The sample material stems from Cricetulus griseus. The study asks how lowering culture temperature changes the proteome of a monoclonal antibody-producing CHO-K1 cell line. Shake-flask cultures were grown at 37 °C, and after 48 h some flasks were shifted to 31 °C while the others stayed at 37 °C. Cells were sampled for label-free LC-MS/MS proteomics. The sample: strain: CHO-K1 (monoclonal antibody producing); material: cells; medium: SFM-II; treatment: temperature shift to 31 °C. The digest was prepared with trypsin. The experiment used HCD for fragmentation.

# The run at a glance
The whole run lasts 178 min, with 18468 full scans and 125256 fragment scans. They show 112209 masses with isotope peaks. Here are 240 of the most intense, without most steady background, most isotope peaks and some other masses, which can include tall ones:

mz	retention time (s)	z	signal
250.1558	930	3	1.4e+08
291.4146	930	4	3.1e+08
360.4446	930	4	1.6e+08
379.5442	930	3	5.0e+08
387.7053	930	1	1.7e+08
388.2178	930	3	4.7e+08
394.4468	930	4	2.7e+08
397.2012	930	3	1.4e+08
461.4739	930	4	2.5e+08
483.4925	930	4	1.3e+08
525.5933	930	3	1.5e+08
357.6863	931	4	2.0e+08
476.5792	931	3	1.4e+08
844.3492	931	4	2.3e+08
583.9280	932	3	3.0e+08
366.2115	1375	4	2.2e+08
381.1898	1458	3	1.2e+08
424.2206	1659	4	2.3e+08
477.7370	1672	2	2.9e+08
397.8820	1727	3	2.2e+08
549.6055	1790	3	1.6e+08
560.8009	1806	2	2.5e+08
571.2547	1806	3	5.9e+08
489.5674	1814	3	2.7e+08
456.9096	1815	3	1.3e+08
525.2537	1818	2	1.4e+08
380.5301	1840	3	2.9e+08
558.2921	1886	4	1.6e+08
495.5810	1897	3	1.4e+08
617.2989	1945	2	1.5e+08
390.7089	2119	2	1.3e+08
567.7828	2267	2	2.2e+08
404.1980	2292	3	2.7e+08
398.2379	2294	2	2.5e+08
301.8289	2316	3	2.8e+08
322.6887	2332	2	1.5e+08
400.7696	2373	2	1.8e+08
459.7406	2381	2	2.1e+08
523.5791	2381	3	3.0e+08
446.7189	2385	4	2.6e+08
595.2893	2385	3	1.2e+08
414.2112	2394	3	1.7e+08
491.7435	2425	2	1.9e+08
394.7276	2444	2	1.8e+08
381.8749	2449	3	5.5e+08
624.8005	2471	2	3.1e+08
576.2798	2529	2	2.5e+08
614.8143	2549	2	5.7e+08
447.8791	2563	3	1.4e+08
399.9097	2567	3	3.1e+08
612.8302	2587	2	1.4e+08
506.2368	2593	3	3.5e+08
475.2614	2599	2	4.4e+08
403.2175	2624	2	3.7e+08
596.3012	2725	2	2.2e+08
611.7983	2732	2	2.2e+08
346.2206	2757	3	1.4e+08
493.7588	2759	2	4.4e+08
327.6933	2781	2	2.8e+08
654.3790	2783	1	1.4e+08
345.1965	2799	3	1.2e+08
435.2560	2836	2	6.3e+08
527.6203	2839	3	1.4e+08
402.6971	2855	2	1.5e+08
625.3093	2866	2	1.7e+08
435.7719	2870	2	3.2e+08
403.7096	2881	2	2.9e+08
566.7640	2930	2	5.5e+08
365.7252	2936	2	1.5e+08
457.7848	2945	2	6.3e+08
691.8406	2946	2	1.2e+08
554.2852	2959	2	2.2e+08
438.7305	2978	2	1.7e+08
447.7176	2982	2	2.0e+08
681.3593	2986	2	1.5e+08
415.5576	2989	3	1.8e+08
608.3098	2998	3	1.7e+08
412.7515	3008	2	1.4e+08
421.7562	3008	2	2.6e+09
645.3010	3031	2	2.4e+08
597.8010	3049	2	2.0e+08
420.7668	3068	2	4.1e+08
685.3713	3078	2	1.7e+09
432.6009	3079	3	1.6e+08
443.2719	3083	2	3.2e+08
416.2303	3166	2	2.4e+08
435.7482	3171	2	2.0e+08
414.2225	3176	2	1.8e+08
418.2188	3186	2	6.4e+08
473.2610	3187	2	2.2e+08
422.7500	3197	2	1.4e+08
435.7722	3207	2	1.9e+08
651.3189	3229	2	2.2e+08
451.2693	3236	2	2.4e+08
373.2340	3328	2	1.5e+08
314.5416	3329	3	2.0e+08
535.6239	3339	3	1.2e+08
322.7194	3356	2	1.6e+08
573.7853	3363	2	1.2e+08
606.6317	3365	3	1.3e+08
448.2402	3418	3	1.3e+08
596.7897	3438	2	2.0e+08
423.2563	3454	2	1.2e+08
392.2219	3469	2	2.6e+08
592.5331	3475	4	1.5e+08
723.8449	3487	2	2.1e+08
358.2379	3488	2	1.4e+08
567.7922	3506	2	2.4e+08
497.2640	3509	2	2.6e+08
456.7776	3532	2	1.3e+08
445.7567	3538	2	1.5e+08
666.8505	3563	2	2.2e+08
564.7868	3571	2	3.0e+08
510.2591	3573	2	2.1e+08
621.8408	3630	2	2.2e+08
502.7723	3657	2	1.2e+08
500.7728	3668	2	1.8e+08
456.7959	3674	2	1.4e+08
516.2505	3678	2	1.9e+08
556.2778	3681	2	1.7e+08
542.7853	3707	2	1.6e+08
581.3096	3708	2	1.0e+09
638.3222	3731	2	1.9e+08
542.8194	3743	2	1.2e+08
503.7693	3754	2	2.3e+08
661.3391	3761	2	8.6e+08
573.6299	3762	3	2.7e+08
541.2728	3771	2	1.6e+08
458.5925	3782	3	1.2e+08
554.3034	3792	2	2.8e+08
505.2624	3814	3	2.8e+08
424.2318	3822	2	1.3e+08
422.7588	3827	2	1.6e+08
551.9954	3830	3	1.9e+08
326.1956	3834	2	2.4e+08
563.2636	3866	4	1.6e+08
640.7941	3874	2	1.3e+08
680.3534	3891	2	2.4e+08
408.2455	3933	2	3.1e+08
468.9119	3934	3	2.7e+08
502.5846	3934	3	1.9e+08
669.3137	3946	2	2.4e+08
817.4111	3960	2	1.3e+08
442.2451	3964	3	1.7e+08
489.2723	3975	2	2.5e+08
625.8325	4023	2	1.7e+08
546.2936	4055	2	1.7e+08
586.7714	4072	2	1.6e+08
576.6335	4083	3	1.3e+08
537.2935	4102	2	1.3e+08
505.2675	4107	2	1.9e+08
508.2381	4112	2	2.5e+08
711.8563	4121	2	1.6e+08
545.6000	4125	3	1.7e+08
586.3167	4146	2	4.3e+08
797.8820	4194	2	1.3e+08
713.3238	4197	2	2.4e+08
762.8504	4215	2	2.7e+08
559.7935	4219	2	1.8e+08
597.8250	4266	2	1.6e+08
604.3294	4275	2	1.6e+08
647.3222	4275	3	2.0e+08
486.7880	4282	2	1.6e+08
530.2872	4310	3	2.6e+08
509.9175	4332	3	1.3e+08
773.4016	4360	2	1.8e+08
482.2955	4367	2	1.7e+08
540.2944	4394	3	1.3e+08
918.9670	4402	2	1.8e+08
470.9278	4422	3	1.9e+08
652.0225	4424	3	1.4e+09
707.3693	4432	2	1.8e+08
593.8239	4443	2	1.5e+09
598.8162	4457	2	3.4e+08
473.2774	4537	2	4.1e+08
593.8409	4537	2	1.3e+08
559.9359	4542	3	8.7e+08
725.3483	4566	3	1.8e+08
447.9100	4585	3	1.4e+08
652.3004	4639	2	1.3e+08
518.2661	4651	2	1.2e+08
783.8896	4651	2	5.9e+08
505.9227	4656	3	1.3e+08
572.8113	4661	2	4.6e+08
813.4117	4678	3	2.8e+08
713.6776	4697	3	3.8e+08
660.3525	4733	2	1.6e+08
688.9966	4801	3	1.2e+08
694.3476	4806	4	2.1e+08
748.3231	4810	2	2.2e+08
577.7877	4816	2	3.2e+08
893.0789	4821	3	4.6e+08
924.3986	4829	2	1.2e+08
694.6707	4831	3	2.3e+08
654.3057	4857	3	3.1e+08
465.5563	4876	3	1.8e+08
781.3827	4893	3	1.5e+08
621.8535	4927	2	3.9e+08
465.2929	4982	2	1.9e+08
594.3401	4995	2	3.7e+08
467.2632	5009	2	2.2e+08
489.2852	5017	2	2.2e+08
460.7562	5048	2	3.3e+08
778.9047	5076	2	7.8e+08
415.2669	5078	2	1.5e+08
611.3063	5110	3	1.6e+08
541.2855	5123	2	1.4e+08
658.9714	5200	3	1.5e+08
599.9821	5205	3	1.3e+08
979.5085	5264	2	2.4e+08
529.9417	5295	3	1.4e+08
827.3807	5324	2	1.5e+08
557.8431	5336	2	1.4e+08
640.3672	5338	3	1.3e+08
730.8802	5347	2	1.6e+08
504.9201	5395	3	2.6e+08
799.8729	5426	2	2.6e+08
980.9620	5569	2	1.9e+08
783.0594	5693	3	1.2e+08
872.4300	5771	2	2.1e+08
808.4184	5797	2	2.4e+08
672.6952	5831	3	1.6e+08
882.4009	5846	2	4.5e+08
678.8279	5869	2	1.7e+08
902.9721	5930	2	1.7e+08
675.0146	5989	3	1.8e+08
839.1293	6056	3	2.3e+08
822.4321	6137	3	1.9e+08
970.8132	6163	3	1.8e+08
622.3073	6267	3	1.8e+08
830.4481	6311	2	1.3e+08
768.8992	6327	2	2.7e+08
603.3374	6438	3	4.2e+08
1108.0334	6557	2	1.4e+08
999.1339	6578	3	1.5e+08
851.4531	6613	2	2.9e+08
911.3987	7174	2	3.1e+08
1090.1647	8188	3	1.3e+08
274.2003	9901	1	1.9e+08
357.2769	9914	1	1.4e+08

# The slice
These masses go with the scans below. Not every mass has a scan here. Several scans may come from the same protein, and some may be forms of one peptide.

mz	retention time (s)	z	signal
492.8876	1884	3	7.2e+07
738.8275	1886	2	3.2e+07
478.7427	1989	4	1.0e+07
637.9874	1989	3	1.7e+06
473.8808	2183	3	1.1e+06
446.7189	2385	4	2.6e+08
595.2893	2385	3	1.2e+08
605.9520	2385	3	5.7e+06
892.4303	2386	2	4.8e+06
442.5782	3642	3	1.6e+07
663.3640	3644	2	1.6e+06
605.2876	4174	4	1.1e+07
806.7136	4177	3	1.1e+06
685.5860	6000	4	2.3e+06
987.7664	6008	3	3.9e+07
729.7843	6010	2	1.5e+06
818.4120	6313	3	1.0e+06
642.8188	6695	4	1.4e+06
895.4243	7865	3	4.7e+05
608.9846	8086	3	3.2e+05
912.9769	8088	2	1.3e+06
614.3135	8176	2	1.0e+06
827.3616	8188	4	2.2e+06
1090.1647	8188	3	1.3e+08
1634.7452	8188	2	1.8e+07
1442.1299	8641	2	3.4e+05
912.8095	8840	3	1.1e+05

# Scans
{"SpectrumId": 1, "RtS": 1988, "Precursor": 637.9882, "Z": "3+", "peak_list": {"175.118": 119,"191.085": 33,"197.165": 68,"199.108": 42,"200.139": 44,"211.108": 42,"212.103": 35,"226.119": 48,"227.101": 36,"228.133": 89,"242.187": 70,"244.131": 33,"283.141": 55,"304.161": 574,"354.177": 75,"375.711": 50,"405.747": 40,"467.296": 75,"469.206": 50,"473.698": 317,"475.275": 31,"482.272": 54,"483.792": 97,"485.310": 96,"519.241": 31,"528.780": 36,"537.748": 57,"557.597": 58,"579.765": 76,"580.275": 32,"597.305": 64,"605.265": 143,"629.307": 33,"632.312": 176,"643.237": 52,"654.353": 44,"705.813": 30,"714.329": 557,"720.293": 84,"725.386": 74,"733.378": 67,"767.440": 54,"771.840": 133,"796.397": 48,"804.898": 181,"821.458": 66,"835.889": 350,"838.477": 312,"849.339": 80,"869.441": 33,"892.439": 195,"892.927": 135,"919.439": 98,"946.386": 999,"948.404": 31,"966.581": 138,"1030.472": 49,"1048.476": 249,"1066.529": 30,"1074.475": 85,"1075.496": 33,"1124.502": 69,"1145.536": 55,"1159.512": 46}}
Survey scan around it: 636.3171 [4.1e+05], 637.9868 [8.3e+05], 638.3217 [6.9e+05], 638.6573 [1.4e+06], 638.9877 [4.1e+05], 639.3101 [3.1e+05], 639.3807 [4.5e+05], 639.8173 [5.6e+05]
Assigned peaks: 175.12 [y(1)] | 199.11 [internal-PE-CO] | 200.14 [internal-AK] | 212.10 [internal-PN] | 227.10 [internal-PE] | 242.19 [b(2)] | 244.13 [internal-KD] | 283.14 [internal-PNA] | 304.16 [y(2)] | 354.18 [internal-PNAA] | 375.71 [b(7)-NH3^2+] | 467.30 [b(4)-H2O] | 473.70 [y(7)^2+] | 475.28 [b(9)-NH3^2+] | 482.27 [internal-PNAAK] | 483.79 [b(9)^2+] | 485.31 [b(4)] | 537.75 [y(8)^2+] | 557.60 [y(14)^3+] | 605.27 [y(4)] | 632.31 [precursor-NH3^3+] | 643.24 [internal-PEDWD] | 654.35 [b(12)^2+] | 705.81 [y(12)-NH3^2+] | 714.33 [y(12)^2+] | 720.29 [y(5)] | 767.44 [b(7)] | 771.84 [y(13)^2+] | 796.40 [b(14)-NH3^2+] | 804.90 [b(14)^2+] | 821.46 [b(8)-NH3] | 835.89 [y(14)^2+] | 838.48 [b(8)] | 849.34 [y(6)] | 869.44 [b(15)^2+] | 892.44 [y(15)^2+] | 946.39 [y(7)] | 966.58 [b(9)] | 1074.48 [y(8)] | 1145.54 [y(9)]
Candidate sequences:
1. KIKDPNAAKPEDWDER	very high

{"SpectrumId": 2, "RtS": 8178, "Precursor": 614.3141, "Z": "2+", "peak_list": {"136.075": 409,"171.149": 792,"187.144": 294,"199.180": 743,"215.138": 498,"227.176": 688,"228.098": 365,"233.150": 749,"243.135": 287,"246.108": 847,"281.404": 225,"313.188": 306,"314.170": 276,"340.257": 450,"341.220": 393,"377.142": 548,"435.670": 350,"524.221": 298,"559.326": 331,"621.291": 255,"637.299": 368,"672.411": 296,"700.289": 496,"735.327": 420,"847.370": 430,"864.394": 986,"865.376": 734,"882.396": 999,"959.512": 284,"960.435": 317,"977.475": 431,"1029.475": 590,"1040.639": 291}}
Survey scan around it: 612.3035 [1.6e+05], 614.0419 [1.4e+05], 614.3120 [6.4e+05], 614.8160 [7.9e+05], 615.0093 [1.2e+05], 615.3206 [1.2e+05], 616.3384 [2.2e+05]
Assigned peaks: 215.14 [y(2)-H2O] | 228.10 [b(3)-H2O] | 233.15 [y(2)] | 246.11 [b(3)] | 377.14 [internal-FDN] | 621.29 [b(6)] | 735.33 [b(7)] | 864.39 [b(8)-H2O] | 865.38 [b(8)-NH3] | 882.40 [b(8)] | 977.48 [b(9)-H2O]
Candidate sequences:
1. SGTIFDNFLIT	very high

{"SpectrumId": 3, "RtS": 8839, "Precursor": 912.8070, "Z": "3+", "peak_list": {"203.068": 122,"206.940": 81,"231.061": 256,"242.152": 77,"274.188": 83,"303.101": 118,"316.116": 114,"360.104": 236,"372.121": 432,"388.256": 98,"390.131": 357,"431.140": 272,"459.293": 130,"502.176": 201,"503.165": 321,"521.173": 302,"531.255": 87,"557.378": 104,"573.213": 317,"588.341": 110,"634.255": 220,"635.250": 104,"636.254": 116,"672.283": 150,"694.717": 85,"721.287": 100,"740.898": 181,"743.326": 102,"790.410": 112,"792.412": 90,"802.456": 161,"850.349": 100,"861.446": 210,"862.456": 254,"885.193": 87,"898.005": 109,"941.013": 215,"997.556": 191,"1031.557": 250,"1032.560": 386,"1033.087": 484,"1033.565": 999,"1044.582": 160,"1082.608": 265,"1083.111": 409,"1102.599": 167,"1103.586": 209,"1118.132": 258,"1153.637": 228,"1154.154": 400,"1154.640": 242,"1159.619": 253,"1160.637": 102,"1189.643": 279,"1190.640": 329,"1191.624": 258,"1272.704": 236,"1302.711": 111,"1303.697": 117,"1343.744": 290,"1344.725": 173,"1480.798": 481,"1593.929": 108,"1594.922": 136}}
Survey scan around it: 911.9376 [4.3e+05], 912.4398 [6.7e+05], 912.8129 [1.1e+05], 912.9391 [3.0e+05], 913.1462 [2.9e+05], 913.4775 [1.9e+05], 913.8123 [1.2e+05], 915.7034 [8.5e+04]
Assigned peaks: 203.07 [a(2)] | 231.06 [b(2)] | 274.19 [y(2)] | 316.12 [internal-DEA] | 360.10 [b(3)] | 431.14 [b(4)] | 502.18 [b(5)] | 557.38 [y(5)] | 573.21 [b(6)] | 672.28 [b(7)] | 740.90 [y(13)^2+] | 743.33 [b(8)] | 802.46 [y(7)] | 941.01 [y(17)^2+] | 997.56 [y(18)^2+] | 1033.09 [y(19)^2+] | 1044.58 [y(9)] | 1082.61 [y(20)^2+] | 1083.11 [y(20)^2+ iso1] | 1118.13 [y(21)^2+] | 1153.64 [y(22)^2+] | 1159.62 [y(10)] | 1272.70 [y(11)] | 1302.71 [y(25)-NH3^2+] | 1343.74 [y(12)] | 1480.80 [y(13)]
Candidate sequences:
1. DDEAAAVALSSLIHALDELNMVAIVR	very high

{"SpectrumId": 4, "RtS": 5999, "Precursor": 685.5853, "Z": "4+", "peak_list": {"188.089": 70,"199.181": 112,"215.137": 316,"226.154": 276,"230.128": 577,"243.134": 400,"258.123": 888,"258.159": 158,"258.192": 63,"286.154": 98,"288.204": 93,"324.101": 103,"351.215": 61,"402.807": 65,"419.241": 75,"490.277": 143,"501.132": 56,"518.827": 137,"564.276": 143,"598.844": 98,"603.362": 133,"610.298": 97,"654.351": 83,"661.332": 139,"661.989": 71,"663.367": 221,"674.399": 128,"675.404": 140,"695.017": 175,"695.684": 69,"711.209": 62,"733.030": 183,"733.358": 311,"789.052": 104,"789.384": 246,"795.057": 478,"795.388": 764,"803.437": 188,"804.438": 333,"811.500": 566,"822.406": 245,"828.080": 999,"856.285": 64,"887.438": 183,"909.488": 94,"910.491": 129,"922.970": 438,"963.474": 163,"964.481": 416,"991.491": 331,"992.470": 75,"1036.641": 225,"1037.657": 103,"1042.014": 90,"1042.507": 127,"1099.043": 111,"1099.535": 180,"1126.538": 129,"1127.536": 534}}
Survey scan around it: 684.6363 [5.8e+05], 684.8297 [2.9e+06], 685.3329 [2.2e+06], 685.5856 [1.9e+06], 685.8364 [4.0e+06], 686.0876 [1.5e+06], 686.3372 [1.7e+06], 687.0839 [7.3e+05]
Assigned peaks: 215.14 [internal-EL-CO] | 226.15 [internal-PK] | 230.13 [a(2)] | 243.13 [internal-EL] | 258.12 [b(2)] | 258.16 [internal-WV-CO] | 286.15 [internal-WV] | 288.20 [y(2)] | 518.83 [y(9)^2+] | 598.84 [y(10)^2+] | 654.35 [y(11)-H2O^2+] | 661.33 [y(17)^3+] | 663.37 [y(11)^2+] | 695.02 [y(18)^3+] | 733.03 [y(19)^3+] | 733.36 [y(19)^3+ iso1] | 795.06 [y(20)^3+] | 795.39 [y(20)^3+ iso1] | 811.50 [y(7)] | 828.08 [y(21)^3+] | 887.44 [y(15)^2+] | 922.97 [y(16)^2+] | 991.49 [y(17)^2+] | 1036.64 [y(9)] | 1042.01 [y(18)^2+] | 1042.51 [y(18)^2+ iso1] | 1099.04 [y(19)^2+] | 1099.54 [y(19)^2+ iso1]
Candidate sequences:
1. AWVWNTHADFADEC[+57.0215]PKPELLAIR	very high

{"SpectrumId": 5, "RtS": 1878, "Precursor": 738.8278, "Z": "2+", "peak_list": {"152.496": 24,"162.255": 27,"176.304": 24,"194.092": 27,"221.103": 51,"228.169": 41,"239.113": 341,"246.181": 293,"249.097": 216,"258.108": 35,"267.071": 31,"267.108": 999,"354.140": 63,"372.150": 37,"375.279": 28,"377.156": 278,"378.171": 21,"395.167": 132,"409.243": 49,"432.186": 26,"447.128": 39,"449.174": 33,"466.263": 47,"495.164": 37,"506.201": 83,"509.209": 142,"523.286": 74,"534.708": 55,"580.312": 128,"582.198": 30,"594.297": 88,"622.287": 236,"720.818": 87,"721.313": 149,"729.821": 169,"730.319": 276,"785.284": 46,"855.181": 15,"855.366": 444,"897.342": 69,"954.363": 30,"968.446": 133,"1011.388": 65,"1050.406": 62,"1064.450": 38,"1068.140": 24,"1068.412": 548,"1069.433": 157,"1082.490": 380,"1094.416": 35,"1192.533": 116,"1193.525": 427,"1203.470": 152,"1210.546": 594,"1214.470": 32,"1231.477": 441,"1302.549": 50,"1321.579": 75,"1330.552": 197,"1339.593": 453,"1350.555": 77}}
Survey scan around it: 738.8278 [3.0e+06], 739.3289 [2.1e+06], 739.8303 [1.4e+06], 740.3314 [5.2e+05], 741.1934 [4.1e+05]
Assigned peaks: 228.17 [y(2)-H2O] | 239.11 [a(2)] | 246.18 [y(2)] | 249.10 [b(2)-H2O] | 258.11 [internal-EQ] | 267.11 [b(2)] | 354.14 [internal-EQN-H2O] | 372.15 [internal-EQN] | 377.16 [b(3)-H2O] | 395.17 [b(3)] | 409.24 [y(3)] | 449.17 [b(7)^2+] | 466.26 [y(4)] | 506.20 [b(9)^2+] | 509.21 [b(4)] | 523.29 [y(5)] | 534.71 [b(10)^2+] | 580.31 [y(6)] | 594.30 [a(5)] | 622.29 [b(5)] | 729.82 [precursor-H2O^2+] | 730.32 [precursor-NH3^2+] | 855.37 [y(8)] | 897.34 [b(7)] | 954.36 [b(8)] | 968.45 [y(9)] | 1011.39 [b(9)] | 1050.41 [b(10)-H2O] | 1068.41 [b(10)] | 1082.49 [y(10)] | 1192.53 [y(11)-H2O] | 1193.53 [y(11)-NH3] | 1210.55 [y(11)] | 1231.48 [b(11)] | 1302.55 [a(12)] | 1321.58 [y(12)-H2O] | 1330.55 [b(12)] | 1339.59 [y(12)]
Candidate sequences:
1. HEQNIDC[+57.0215]GGGYVK	very high

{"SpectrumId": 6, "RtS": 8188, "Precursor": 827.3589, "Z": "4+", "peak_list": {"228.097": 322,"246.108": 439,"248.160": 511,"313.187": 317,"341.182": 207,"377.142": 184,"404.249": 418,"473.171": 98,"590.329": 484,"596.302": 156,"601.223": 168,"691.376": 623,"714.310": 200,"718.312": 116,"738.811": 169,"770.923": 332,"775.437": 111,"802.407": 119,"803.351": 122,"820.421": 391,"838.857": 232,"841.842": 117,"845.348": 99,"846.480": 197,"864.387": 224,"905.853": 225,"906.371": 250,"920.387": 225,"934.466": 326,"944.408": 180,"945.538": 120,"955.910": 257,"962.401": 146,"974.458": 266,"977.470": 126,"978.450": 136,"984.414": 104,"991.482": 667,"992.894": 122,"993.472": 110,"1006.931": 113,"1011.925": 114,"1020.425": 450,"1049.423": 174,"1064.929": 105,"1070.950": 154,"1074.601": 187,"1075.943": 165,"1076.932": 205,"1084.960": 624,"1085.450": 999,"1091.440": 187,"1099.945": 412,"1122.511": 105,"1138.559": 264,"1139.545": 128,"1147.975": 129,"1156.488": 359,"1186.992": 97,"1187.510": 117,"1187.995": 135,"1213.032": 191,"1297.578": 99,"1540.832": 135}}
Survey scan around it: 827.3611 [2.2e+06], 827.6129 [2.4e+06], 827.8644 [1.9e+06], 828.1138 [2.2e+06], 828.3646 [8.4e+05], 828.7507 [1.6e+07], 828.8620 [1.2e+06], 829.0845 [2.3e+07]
Assigned peaks: 228.10 [b(3)-H2O] | 246.11 [b(3)] | 248.16 [y(2)] | 341.18 [b(4)-H2O] | 404.25 [y(4)] | 590.33 [y(5)] | 691.38 [y(6)] | 718.31 [b(7)-NH3] | 802.41 [y(7)-H2O] | 820.42 [y(7)] | 864.39 [b(8)-H2O] | 934.47 [y(8)] | 974.46 [y(9)-NH3] | 977.47 [b(9)-H2O] | 978.45 [b(9)-NH3] | 991.48 [y(9)] | 1049.42 [y(18)^2+] | 1091.44 [y(19)-NH3^2+] | 1099.95 [y(19)^2+] | 1138.56 [y(10)] | 1147.98 [y(20)-NH3^2+] | 1156.49 [y(20)^2+] | 1213.03 [y(21)^2+]
Candidate sequences:
1. SGTIFDNFLITNDEAYAEEFGNETWGVTK + a calcium ion in place of two protons (+37.947 Da) (site open)	low

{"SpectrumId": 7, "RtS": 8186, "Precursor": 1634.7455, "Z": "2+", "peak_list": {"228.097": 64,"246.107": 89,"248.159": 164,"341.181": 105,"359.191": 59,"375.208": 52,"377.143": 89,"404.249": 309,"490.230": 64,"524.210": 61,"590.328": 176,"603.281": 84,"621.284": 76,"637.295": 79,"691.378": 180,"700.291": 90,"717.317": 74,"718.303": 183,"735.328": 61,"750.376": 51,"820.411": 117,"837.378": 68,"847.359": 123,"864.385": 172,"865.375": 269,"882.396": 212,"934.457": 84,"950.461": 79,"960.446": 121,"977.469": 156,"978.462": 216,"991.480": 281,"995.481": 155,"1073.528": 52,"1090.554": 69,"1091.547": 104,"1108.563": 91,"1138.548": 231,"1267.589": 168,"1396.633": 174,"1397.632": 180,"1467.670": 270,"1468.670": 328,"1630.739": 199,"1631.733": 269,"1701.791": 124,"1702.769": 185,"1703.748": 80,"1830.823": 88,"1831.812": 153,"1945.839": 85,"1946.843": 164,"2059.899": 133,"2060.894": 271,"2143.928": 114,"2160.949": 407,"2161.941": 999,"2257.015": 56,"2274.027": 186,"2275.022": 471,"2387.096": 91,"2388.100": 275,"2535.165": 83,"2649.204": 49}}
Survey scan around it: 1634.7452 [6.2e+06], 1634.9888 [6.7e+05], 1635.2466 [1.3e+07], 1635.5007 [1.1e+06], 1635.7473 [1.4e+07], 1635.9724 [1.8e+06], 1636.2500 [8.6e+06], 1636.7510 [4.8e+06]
Against scan 2, this peptide measures about 2040.86 Da heavier. Recurring here: scan 2's b(3), b(6), b(7) and b(8). Moved by the same mass: that scan's y(2) to 2274.03 (y(20) here).
Assigned peaks: 228.10 [b(3)-H2O] | 246.11 [b(3)] | 248.16 [y(2)] | 341.18 [b(4)-H2O] | 359.19 [b(4)] | 377.14 [internal-FDN] | 404.25 [y(4)] | 490.23 [internal-IFDN] | 524.21 [internal-FDNF] | 590.33 [y(5)] | 621.28 [b(6)] | 691.38 [y(6)] | 717.32 [b(7)-H2O] | 718.30 [b(7)-NH3] | 735.33 [b(7)] | 820.41 [y(7)] | 864.39 [b(8)-H2O] | 865.38 [b(8)-NH3] | 882.40 [b(8)] | 934.46 [y(8)] | 977.47 [b(9)-H2O] | 978.46 [b(9)-NH3] | 991.48 [y(9)] | 995.48 [b(9)] | 1090.55 [b(10)-H2O] | 1108.56 [b(10)] | 1138.55 [y(10)] | 1267.59 [y(11)] | 1396.63 [y(12)] | 1397.63 [y(12) iso1] | 1467.67 [y(13)] | 1468.67 [y(13) iso1] | 1630.74 [y(14)] | 1631.73 [y(14) iso1] | 1830.82 [y(16)] | 1831.81 [y(16) iso1] | 1945.84 [y(17)] | 1946.84 [y(17) iso1] | 2274.03 [y(20)] | 2275.02 [y(20) iso1] | 2387.10 [y(21)]
Candidate sequences:
1. SGTIFDNFLITNDEAYAEEFGNETWGVTK	very high

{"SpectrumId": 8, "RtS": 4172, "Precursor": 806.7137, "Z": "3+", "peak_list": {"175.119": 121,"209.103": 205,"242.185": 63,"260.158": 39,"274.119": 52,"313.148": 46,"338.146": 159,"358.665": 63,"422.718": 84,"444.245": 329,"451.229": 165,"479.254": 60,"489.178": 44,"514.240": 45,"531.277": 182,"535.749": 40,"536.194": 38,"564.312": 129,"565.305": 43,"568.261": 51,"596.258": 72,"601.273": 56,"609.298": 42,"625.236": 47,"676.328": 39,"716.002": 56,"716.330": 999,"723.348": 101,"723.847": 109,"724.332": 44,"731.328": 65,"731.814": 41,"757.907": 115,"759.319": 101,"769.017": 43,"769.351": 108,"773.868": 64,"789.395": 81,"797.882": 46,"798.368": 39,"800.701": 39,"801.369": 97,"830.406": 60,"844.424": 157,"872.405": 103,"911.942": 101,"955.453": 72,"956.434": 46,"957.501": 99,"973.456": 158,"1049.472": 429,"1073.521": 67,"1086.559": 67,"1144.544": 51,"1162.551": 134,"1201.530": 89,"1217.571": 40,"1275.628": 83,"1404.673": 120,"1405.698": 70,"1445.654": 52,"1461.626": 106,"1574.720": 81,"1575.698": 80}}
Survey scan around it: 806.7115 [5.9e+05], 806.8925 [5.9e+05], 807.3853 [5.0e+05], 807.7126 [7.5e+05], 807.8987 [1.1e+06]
Assigned peaks: 175.12 [y(1)] | 242.19 [internal-LK] | 274.12 [b(2)] | 358.67 [y(7)^2+] | 422.72 [y(8)^2+] | 479.25 [y(9)^2+] | 489.18 [internal-PMME] | 535.75 [b(9)^2+] | 568.26 [a(5)] | 596.26 [b(5)] | 601.27 [b(10)^2+] | 609.30 [y(11)^2+] | 716.33 [y(7)] | 723.35 [y(13)^2+] | 723.85 [y(13)^2+ iso1] | 731.33 [b(12)^2+] | 759.32 [b(6)] | 769.02 [y(20)^3+] | 769.35 [y(20)^3+ iso1] | 773.87 [y(14)^2+] | 800.70 [precursor-H2O^3+] | 830.41 [y(15)^2+] | 844.42 [y(8)] | 872.41 [b(7)] | 911.94 [y(16)^2+] | 955.45 [b(8)-H2O] | 956.43 [b(8)-NH3] | 957.50 [y(9)] | 973.46 [b(8)] | 1086.56 [y(10)] | 1201.53 [b(10)] | 1217.57 [y(11)] | 1461.63 [b(12)] | 1574.72 [b(13)]
Candidate sequences:
1. IC[+57.0215]ANHYITPMMELKPNAGSDR	very high
Likely interfering peptide: AHEILPDLVC[+57.0215]C[+57.0215]SAK/2 at m/z 806.89, with 209.10 [b(2)] | 338.15 [b(3)] | 451.23 [b(4)] | 564.31 [b(5)] | 625.24 [y(5)] | 1049.47 [y(9)] | 1162.55 [y(10)] | 1404.67 [y(12)]

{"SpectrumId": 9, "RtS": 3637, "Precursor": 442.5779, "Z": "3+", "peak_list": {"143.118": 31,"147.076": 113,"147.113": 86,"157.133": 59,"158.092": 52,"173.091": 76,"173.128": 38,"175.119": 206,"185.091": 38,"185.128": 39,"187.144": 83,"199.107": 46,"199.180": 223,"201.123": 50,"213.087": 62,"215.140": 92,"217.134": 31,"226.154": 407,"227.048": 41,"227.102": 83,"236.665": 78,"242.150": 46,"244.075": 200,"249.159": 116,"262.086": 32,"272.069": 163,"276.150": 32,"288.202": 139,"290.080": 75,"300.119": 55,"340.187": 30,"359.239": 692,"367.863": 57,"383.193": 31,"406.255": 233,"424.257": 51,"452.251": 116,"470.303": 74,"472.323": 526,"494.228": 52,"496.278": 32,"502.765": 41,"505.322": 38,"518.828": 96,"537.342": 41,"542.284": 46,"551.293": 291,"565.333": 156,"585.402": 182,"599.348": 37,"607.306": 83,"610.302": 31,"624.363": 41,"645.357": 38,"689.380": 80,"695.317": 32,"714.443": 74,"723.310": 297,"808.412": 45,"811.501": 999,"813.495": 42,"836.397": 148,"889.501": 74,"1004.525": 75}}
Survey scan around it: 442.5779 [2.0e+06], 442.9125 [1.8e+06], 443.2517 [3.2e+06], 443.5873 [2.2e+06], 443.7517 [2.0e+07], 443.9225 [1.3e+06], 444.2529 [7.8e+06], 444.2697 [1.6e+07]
Against scan 4, the neutral mass is about 1413.60 Da lighter. Recurring here: scan 4's y(2), y(7) and y(9)^2+.
Assigned peaks: 157.13 [internal-LA-CO] | 158.09 [y(1)-NH3] | 175.12 [y(1)] | 185.13 [internal-LA] | 199.11 [internal-PE-CO] | 226.15 [internal-PK] | 227.10 [internal-PE] | 236.67 [y(4)^2+] | 262.09 [a(2)] | 272.07 [b(2)-H2O] | 288.20 [y(2)] | 290.08 [b(2)] | 340.19 [internal-PEL] | 359.24 [y(3)] | 406.26 [y(7)^2+] | 452.25 [internal-PKPE] | 470.30 [y(8)^2+] | 472.32 [y(4)] | 518.83 [y(9)^2+] | 565.33 [internal-PKPEL] | 585.40 [y(5)] | 714.44 [y(6)] | 723.31 [b(6)-H2O] | 811.50 [y(7)] | 836.40 [b(7)-H2O]
Candidate sequences:
1. EC[+57.0215]PKPELLAIR	very high

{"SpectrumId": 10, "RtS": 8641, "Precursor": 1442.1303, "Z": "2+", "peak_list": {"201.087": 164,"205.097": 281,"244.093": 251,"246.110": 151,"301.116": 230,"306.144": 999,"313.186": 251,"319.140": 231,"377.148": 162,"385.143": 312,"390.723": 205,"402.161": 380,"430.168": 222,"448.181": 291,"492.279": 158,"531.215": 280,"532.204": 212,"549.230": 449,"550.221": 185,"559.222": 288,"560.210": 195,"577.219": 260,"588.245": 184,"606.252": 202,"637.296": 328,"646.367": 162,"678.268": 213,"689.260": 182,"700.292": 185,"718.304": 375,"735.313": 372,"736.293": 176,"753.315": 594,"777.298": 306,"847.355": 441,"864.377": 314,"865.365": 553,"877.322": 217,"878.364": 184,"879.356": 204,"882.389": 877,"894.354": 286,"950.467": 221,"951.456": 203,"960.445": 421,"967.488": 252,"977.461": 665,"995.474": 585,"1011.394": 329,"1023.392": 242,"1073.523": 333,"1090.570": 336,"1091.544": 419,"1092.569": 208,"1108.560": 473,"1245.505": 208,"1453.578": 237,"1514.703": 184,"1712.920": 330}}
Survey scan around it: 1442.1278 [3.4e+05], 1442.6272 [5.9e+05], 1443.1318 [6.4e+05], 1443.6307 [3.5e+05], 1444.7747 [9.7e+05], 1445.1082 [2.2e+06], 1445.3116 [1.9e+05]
Relative to scan 7, this peptide measures about 385.23 Da lighter. Recurring here: scan 7's b(3), b(8), b(9) and b(10). Shifted by that mass: scan 7's y(5) to 205.10 (y(1) here), y(6) to 306.14 (y(2) here), y(8) to 549.23 (y(4) here), y(9) to 606.25 (y(5) here), y(10) to 753.32 (y(6) here).
Assigned peaks: 201.09 [internal-EA] | 205.10 [y(1)] | 244.09 [internal-NE] | 246.11 [b(3)] | 301.12 [internal-GNE] | 306.14 [y(2)] | 319.14 [internal-FGN] | 377.15 [internal-FDN] | 402.16 [internal-GNET] | 448.18 [internal-EFGN] | 531.22 [y(4)-H2O] | 532.20 [y(4)-NH3] | 549.23 [y(4)] | 588.25 [y(5)-H2O] | 606.25 [y(5)] | 718.30 [b(7)-NH3] | 735.31 [y(6)-H2O] | 736.29 [y(6)-NH3] | 753.32 [y(6)] | 864.38 [b(8)-H2O] | 865.37 [b(8)-NH3] | 882.39 [b(8)] | 967.49 [a(9)] | 977.46 [b(9)-H2O] | 995.47 [b(9)] | 1011.39 [y(8)] | 1090.57 [b(10)-H2O] | 1091.54 [b(10)-NH3] | 1108.56 [b(10)] | 1245.51 [y(10)]
Candidate sequences:
1. SGTIFDNFLITNDEAYAEEFGNETW	high

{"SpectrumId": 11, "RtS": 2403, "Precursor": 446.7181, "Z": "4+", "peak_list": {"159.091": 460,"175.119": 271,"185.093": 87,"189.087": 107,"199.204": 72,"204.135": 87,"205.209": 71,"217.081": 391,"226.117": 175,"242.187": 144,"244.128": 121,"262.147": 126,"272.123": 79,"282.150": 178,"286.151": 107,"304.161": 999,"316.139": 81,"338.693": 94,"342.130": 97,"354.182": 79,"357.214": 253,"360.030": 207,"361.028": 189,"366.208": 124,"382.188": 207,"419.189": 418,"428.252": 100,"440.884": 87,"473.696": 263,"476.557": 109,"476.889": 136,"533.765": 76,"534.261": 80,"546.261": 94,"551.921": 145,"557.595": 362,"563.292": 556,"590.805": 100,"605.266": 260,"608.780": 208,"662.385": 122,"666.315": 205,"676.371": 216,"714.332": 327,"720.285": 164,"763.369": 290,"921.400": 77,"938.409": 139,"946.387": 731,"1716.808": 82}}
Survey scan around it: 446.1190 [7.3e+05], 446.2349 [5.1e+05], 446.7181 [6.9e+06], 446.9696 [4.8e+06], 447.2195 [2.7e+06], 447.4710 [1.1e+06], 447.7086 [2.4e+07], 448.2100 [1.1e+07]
Relative to scan 1, the neutral mass is about 128.10 Da lighter. Recurring here: scan 1's y(1), y(2), y(4), y(5), y(7), y(7)^2+, y(12)^2+ and y(14)^3+. Shifted by that mass: that scan's b(4) to 357.21 (b(3) here).
Assigned peaks: 159.09 [Imm-W] | 175.12 [y(1)] | 242.19 [b(2)] | 244.13 [internal-KD] | 286.15 [y(2)-H2O] | 304.16 [y(2)] | 342.13 [internal-PED] | 357.21 [b(3)] | 419.19 [y(3)] | 473.70 [y(7)^2+] | 476.56 [y(12)^3+] | 476.89 [y(12)^3+ iso1] | 557.60 [y(14)^3+] | 605.27 [y(4)] | 608.78 [y(10)^2+] | 714.33 [y(12)^2+] | 720.29 [y(5)] | 946.39 [y(7)]
Candidate sequences:
1. IKDPNAAKPEDWDER	very high

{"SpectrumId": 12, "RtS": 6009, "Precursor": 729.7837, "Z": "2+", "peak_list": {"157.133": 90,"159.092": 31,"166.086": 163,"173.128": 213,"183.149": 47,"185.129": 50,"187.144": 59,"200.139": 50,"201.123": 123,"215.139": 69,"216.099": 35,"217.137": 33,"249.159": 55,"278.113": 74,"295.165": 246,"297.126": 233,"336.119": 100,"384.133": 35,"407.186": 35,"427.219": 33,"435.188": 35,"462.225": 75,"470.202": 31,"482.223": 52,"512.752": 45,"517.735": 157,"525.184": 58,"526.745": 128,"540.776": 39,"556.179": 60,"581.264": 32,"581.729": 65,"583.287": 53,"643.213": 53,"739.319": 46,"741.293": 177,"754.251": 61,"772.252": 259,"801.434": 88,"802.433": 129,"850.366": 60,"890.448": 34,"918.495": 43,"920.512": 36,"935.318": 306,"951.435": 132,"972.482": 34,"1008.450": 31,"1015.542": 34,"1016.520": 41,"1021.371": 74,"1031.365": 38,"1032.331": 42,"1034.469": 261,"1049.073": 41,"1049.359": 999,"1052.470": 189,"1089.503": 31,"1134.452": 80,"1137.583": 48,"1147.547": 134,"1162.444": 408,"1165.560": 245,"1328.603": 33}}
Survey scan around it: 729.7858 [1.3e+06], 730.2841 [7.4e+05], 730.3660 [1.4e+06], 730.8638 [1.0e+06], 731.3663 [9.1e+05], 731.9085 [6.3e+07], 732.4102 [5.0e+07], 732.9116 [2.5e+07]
Assigned peaks: 166.09 [y(1)] | 278.11 [internal-YN] | 297.13 [y(2)] | 384.13 [b(3)] | 525.18 [b(9)^2+] | 556.18 [b(5)] | 581.73 [b(10)^2+] | 643.21 [b(6)] | 754.25 [b(7)-H2O] | 772.25 [b(7)] | 935.32 [b(8)] | 1021.37 [a(9)] | 1032.33 [b(9)-NH3] | 1049.36 [b(9)] | 1134.45 [a(10)] | 1162.44 [b(10)]
Candidate sequences:
1. DMHGDSEYNIMF	very high

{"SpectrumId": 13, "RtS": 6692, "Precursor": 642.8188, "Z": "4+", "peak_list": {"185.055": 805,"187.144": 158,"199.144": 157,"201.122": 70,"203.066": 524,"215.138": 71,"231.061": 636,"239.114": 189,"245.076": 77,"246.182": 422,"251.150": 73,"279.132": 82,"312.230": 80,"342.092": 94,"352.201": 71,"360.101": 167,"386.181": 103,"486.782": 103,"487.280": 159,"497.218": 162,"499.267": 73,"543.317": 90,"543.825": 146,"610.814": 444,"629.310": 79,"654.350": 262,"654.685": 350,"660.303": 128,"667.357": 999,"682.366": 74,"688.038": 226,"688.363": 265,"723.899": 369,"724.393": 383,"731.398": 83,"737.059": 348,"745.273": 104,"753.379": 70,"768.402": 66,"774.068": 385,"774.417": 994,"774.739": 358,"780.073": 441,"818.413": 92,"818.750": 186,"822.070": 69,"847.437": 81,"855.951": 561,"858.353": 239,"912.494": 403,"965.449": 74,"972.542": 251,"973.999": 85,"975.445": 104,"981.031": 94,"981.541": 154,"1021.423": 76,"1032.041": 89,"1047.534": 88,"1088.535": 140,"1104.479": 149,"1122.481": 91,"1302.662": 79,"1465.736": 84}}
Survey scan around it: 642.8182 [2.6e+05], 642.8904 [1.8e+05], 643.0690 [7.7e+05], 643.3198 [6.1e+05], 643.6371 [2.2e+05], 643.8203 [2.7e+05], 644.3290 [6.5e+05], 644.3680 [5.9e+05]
Assigned peaks: 187.14 [internal-TL-CO] | 203.07 [a(2)] | 215.14 [internal-TL] | 231.06 [b(2)] | 239.11 [internal-TH] | 245.08 [internal-DE] | 246.18 [y(2)] | 251.15 [internal-HL] | 342.09 [b(3)-H2O] | 360.10 [b(3)] | 386.18 [internal-FTH] | 499.27 [internal-FTHL] | 610.81 [y(10)^2+] | 654.35 [y(16)^3+] | 654.69 [y(16)^3+ iso1] | 667.36 [y(11)^2+] | 688.04 [y(17)^3+] | 723.90 [y(12)^2+] | 737.06 [y(18)^3+] | 745.27 [b(6)] | 753.38 [y(6)] | 774.42 [y(13)^2+] | 780.07 [y(19)^3+] | 818.41 [y(20)^3+] | 818.75 [y(20)^3+ iso1] | 847.44 [y(14)-NH3^2+] | 855.95 [y(14)^2+] | 858.35 [b(7)] | 912.49 [y(15)^2+] | 965.45 [y(8)] | 981.03 [y(16)^2+] | 981.54 [y(16)^2+ iso1] | 1021.42 [b(8)] | 1088.54 [b(18)-H2O^2+] | 1104.48 [b(9)-H2O] | 1122.48 [b(9)]
Candidate sequences:
1. DDEFTHLYTLIVRPDNTYEVK	very high

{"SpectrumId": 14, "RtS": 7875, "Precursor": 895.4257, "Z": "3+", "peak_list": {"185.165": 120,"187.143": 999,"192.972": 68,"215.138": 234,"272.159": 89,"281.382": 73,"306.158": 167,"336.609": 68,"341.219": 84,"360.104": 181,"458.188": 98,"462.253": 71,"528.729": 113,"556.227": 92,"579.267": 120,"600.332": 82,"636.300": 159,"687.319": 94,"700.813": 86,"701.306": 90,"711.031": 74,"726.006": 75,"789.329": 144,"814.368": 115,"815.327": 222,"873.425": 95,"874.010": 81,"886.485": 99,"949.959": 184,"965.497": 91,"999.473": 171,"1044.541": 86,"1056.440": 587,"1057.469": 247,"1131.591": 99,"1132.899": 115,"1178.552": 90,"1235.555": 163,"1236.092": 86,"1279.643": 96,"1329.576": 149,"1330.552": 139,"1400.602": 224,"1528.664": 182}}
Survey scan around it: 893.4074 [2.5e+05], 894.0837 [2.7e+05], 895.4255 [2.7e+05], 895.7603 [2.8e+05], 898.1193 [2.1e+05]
Assigned peaks: 187.14 [a(2)] | 215.14 [b(2)] | 272.16 [internal-SAL] | 306.16 [y(2)] | 341.22 [internal-LVQ] | 360.10 [internal-EDD] | 528.73 [y(9)^2+] | 556.23 [b(5)-H2O] | 687.32 [b(6)] | 700.81 [y(13)^2+] | 814.37 [y(15)^2+] | 873.43 [b(8)] | 949.96 [y(18)^2+] | 999.47 [y(19)^2+] | 1056.44 [y(9)] | 1235.56 [y(23)^2+] | 1329.58 [y(12)] | 1400.60 [y(13)] | 1528.66 [y(14)]
Candidate sequences:
1. TIEDDLVSALVQAGCIPENHGTDMR	high

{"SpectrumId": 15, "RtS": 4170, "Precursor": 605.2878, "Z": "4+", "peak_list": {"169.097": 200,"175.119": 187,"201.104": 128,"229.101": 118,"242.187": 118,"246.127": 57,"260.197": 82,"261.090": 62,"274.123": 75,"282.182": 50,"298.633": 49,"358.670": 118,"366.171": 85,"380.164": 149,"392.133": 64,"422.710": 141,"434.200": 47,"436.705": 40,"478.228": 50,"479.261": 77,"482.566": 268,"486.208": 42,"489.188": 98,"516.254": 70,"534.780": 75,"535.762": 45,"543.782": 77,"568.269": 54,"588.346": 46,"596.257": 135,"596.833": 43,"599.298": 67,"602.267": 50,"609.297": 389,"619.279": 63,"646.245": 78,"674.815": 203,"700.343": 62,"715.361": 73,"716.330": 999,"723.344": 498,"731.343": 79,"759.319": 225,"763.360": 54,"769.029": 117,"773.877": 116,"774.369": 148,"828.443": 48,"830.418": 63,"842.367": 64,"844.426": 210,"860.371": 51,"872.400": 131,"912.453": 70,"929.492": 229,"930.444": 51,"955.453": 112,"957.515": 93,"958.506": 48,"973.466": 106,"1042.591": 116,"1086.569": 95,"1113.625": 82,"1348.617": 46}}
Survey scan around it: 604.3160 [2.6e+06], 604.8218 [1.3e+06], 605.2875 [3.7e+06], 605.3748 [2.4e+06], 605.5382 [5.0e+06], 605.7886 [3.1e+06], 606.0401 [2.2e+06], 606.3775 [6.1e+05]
Same neutral mass as scan 8, at another charge and at about the same time. Recurring here: that scan's y(9), y(9)^2+, y(10), y(11)^2+, y(13)^2+, y(14)^2+, y(15)^2+ and y(20)^3+.
Assigned peaks: 175.12 [y(1)] | 201.10 [internal-PM-CO] | 229.10 [internal-PM] | 242.19 [internal-LK] | 246.13 [a(2)] | 261.09 [internal-ME] | 274.12 [b(2)] | 298.63 [b(5)^2+] | 358.67 [y(7)^2+] | 380.16 [b(6)^2+] | 392.13 [internal-MME] | 422.71 [y(8)^2+] | 434.20 [y(4)] | 436.71 [b(7)^2+] | 478.23 [b(8)-H2O^2+] | 479.26 [y(9)^2+] | 482.57 [y(13)^3+] | 486.21 [internal-ANHY] | 516.25 [y(14)^3+] | 534.78 [y(10)-H2O^2+] | 535.76 [b(9)^2+] | 543.78 [y(10)^2+] | 568.27 [b(14)^3+] | 596.26 [b(5)] | 602.27 [internal-PMMEL] | 609.30 [y(11)^2+] | 619.28 [y(6)] | 674.82 [y(12)^2+] | 716.33 [y(7)] | 723.34 [y(13)^2+] | 759.32 [b(6)] | 769.03 [y(20)^3+] | 773.88 [y(14)^2+] | 830.42 [y(15)^2+] | 844.43 [y(8)] | 872.40 [b(7)] | 955.45 [b(8)-H2O] | 957.52 [y(9)] | 973.47 [b(8)] | 1086.57 [y(10)] | 1348.62 [y(12)]
Candidate sequences:
1. IC[+57.0215]ANHYITPMMELKPNAGSDR	very high

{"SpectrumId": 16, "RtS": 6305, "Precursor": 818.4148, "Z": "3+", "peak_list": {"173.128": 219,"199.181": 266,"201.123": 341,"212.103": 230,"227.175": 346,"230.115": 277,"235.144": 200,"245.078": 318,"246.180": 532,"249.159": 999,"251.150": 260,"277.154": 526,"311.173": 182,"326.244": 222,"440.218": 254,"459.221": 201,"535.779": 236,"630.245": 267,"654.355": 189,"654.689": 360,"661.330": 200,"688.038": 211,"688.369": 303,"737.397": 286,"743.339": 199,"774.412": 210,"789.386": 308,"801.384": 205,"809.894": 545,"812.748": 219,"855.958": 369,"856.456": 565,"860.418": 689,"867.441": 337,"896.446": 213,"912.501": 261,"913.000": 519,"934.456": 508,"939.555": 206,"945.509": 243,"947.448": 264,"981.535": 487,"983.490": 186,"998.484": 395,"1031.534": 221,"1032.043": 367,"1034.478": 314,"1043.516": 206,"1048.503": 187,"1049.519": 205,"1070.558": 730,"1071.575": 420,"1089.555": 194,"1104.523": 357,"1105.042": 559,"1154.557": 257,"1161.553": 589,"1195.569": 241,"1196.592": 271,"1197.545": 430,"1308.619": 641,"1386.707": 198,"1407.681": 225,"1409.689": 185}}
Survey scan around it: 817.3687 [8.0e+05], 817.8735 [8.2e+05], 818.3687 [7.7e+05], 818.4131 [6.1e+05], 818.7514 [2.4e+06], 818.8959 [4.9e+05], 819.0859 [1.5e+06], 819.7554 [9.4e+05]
Compared with scan 13, the neutral mass is about 115.02 Da lighter. Shared peaks include scan 13's y(2), y(13)^2+, y(14)^2+, y(15)^2+ and y(17)^3+. Moved by the same mass: that scan's b(3) to 245.08 (b(2) here), b(6) to 630.25 (b(5) here), b(7) to 743.34 (b(6) here).
Assigned peaks: 245.08 [b(2)] | 246.18 [y(2)] | 630.25 [b(5)] | 688.04 [y(17)^3+] | 688.37 [y(17)^3+ iso1] | 743.34 [b(6)] | 774.41 [y(13)^2+] | 812.75 [precursor-NH3^3+] | 855.96 [y(14)^2+] | 856.46 [y(14)^2+ iso1] | 912.50 [y(15)^2+] | 913.00 [y(15)^2+ iso1] | 947.45 [y(8)-H2O] | 1031.53 [y(17)^2+] | 1032.04 [y(17)^2+ iso1] | 1104.52 [b(18)^2+]
Candidate sequences:
1. DEFTHLYTLIVRPDNTYEVK	moderate

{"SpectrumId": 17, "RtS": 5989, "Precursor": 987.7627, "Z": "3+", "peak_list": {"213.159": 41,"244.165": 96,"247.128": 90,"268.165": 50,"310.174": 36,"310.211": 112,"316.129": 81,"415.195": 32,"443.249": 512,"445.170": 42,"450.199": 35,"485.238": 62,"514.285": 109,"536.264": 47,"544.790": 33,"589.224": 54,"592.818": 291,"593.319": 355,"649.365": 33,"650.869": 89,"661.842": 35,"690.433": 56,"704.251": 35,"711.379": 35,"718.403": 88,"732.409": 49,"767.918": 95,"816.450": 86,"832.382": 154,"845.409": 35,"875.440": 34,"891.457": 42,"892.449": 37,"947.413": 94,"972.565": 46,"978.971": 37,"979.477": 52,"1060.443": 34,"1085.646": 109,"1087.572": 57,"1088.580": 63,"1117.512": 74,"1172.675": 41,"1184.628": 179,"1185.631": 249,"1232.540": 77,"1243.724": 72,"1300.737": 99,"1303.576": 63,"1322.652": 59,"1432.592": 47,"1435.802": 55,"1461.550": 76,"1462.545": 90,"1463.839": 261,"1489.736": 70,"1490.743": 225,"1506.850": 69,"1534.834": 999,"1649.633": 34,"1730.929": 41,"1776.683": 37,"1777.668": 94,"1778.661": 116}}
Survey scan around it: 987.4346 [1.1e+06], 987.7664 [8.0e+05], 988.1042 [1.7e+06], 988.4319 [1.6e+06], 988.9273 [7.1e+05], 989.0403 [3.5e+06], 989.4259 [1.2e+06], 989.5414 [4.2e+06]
Assigned peaks: -
Candidate sequences: unknown

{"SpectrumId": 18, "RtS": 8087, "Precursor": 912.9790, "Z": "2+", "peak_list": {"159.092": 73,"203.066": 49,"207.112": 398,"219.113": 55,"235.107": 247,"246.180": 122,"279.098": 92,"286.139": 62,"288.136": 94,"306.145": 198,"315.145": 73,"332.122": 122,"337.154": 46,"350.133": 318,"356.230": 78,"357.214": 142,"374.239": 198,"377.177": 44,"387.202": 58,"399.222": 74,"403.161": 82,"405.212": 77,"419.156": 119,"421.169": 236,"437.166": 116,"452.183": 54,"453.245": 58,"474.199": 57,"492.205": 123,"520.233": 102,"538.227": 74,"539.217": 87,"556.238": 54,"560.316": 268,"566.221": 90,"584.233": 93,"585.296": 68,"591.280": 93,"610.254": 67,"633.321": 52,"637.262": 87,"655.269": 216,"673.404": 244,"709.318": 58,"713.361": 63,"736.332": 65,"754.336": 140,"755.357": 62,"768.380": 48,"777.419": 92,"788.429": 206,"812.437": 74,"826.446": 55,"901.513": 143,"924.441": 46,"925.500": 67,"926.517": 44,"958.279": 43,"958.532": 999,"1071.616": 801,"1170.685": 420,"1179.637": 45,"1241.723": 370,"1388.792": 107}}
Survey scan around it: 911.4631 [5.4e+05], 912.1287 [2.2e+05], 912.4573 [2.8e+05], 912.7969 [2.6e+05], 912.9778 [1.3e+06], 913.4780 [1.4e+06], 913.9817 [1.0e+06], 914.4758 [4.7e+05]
Assigned peaks: 159.09 [Imm-W] | 203.07 [internal-DS] | 207.11 [a(2)] | 219.11 [internal-FA] | 235.11 [b(2)] | 246.18 [y(2)] | 279.10 [internal-YD] | 286.14 [internal-GLD] | 288.14 [internal-SFA-H2O] | 306.15 [internal-SFA] | 315.15 [internal-WQ] | 332.12 [b(3)-H2O] | 350.13 [b(3)] | 356.23 [y(3)-H2O] | 357.21 [y(3)-NH3] | 374.24 [y(3)] | 399.22 [internal-LGLD] | 405.21 [internal-SFAV] | 419.16 [b(4)-H2O] | 421.17 [internal-DSFA] | 437.17 [b(4)] | 556.24 [a(5)] | 560.32 [y(4)] | 566.22 [b(5)-H2O] | 584.23 [b(5)] | 637.26 [b(6)-H2O] | 655.27 [b(6)] | 673.40 [y(5)] | 736.33 [b(7)-H2O] | 754.34 [b(7)] | 788.43 [y(6)] | 901.51 [y(7)] | 924.44 [b(9)] | 958.53 [y(8)] | 1071.62 [y(9)] | 1170.69 [y(10)] | 1241.72 [y(11)] | 1388.79 [y(12)]
Candidate sequences:
1. AYDSFAVLGLDLWQVK	very high

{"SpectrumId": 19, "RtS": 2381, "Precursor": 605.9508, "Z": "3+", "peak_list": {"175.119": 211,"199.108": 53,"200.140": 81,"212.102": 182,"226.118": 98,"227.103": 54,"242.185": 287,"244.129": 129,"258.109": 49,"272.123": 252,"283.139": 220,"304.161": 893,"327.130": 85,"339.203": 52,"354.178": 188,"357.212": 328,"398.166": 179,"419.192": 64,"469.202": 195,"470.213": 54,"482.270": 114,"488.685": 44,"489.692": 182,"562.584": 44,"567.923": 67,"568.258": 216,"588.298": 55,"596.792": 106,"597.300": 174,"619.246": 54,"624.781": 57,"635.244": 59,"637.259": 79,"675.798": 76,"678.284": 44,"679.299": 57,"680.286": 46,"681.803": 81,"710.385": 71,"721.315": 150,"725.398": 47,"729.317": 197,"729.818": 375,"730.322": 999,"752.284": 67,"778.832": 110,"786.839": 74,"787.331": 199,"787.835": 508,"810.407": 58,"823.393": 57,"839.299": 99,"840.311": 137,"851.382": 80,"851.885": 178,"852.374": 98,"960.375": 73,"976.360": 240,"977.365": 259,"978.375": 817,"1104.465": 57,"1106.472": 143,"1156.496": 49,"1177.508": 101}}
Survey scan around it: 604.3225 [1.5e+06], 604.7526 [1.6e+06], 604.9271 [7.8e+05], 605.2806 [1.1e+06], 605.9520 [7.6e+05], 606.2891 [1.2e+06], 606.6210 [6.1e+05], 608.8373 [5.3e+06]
Against scan 11, the neutral mass is about 31.99 Da heavier. Recurring here: that scan's b(2), b(3), y(1), y(2) and y(3). Shifted by that mass, divided by the ion's charge: scan 11's y(4) to 637.26, y(5) to 752.28, y(7) to 978.38, y(7)^2+ to 489.69, y(10)^2+ to 624.78.
Assigned peaks: 175.12 [y(1)] | 199.11 [internal-PE-CO] | 200.14 [internal-AK] | 212.10 [internal-PN] | 227.10 [internal-PE] | 242.19 [b(2)] | 244.13 [internal-KD] | 283.14 [internal-PNA] | 304.16 [y(2)] | 327.13 [internal-DPN] | 339.20 [b(3)-H2O] | 354.18 [internal-PNAA] | 357.21 [b(3)] | 398.17 [internal-DPNA] | 419.19 [y(3)] | 482.27 [internal-PNAAK] | 489.69 [y(7)^2+] | 568.26 [y(14)^3+] | 619.25 [y(4)-H2O] | 624.78 [y(10)^2+] | 637.26 [y(4)] | 681.80 [y(11)^2+] | 710.39 [b(7)] | 721.32 [y(12)-H2O^2+] | 730.32 [y(12)^2+] | 752.28 [y(5)] | 778.83 [y(13)-H2O^2+] | 787.84 [y(13)^2+] | 851.89 [y(14)^2+] | 960.38 [y(7)-H2O] | 978.38 [y(7)] | 1106.47 [y(8)] | 1177.51 [y(9)]
Candidate sequences:
1. IKDPNAAKPEDW[+31.9898]DER	high

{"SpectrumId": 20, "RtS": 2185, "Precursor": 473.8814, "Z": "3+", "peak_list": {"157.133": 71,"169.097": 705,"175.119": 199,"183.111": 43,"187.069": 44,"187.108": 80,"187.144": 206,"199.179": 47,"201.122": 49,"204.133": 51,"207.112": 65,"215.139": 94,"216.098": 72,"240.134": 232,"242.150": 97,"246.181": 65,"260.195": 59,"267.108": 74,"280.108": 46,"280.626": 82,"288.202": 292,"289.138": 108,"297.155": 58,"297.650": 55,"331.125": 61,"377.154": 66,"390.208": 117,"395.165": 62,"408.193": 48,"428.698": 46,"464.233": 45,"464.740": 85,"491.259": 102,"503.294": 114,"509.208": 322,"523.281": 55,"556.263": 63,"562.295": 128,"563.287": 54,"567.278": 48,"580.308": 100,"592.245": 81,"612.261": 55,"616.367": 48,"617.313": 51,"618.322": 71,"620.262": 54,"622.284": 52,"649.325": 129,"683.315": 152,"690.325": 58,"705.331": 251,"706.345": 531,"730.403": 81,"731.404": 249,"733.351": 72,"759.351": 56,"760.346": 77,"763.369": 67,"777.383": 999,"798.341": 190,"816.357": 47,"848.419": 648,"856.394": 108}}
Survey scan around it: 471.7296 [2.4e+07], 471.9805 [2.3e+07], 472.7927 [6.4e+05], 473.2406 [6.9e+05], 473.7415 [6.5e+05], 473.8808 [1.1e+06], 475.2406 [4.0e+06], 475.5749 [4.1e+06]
Against scan 5, the neutral mass is about 57.02 Da lighter. The peaks in common include that scan's b(2), b(3), b(4), y(2), y(5) and y(6). Shifted by that mass: that scan's y(8) to 798.34.
Assigned peaks: 246.18 [y(2)] | 267.11 [b(2)] | 377.15 [b(3)-H2O] | 395.17 [b(3)] | 509.21 [b(4)] | 523.28 [y(5)] | 580.31 [y(6)] | 683.32 [y(7)] | 798.34 [y(8)]
Candidate sequences:
1. HEQNIDCGGGYVK	high

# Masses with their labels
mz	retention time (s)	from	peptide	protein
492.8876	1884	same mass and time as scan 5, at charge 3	HEQNIDC[+57.0215]GGGYVK	CALR
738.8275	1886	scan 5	HEQNIDC[+57.0215]GGGYVK	CALR
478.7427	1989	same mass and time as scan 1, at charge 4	KIKDPNAAKPEDWDER	a variant or close relative of CALR
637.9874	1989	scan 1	KIKDPNAAKPEDWDER	a variant or close relative of CALR
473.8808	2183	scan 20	HEQNIDCGGGYVK	CALR
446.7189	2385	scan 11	IKDPNAAKPEDWDER	a variant or close relative of CALR
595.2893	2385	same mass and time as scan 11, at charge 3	IKDPNAAKPEDWDER	a variant or close relative of CALR
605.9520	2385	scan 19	IKDPNAAKPEDW[+31.9898]DER	a variant or close relative of CALR
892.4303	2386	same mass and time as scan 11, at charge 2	IKDPNAAKPEDWDER	a variant or close relative of CALR
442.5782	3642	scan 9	EC[+57.0215]PKPELLAIR	Ran-specific GTPase-activating protein (A0A061I7C8)
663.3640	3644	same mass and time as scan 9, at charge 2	EC[+57.0215]PKPELLAIR	Ran-specific GTPase-activating protein (A0A061I7C8)
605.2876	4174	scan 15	IC[+57.0215]ANHYITPMMELKPNAGSDR	Ran-specific GTPase-activating protein (A0A061I7C8)
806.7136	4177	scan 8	IC[+57.0215]ANHYITPMMELKPNAGSDR	Ran-specific GTPase-activating protein (A0A061I7C8)
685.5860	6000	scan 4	AWVWNTHADFADEC[+57.0215]PKPELLAIR	Ran-specific GTPase-activating protein (A0A061I7C8)
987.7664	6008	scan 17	no label	-
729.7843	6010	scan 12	DMHGDSEYNIMF	CALR
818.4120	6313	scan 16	DEFTHLYTLIVRPDNTYEVK (uncertain)	CALR, if the peptide is right
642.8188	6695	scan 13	DDEFTHLYTLIVRPDNTYEVK	CALR
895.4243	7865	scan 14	TIEDDLVSALVQAGCIPENHGTDMR	Pus1
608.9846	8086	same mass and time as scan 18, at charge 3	AYDSFAVLGLDLWQVK	CALR
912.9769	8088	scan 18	AYDSFAVLGLDLWQVK	CALR
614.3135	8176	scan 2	SGTIFDNFLIT	CALR
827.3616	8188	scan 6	SGTIFDNFLITNDEAYAEEFGNETWGVTK plus a calcium ion in place of two protons (+37.947 Da), site not determined (only a guess)	CALR, if the peptide is right
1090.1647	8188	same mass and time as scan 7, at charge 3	SGTIFDNFLITNDEAYAEEFGNETWGVTK	CALR
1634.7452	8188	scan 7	SGTIFDNFLITNDEAYAEEFGNETWGVTK	CALR
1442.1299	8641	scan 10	SGTIFDNFLITNDEAYAEEFGNETW	CALR
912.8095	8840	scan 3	DDEAAAVALSSLIHALDELNMVAIVR	X-ray repair cross-complementing protein 5 (A0A061IJV7)

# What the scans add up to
- Scans 1, 2, 5, 7, 10, 11, 12, 13, 18, 19 and 20: 9 peptides of Calreticulin (CALR, Q8K3H7) or of its close relatives. Scans 6 and 16 may belong here too.
- Scans 4, 8, 9 and 15: 3 peptides of Ran-specific GTPase-activating protein (H671_4g12087, A0A061I7C8). These scans cover residues 116-159 of its 221 residues.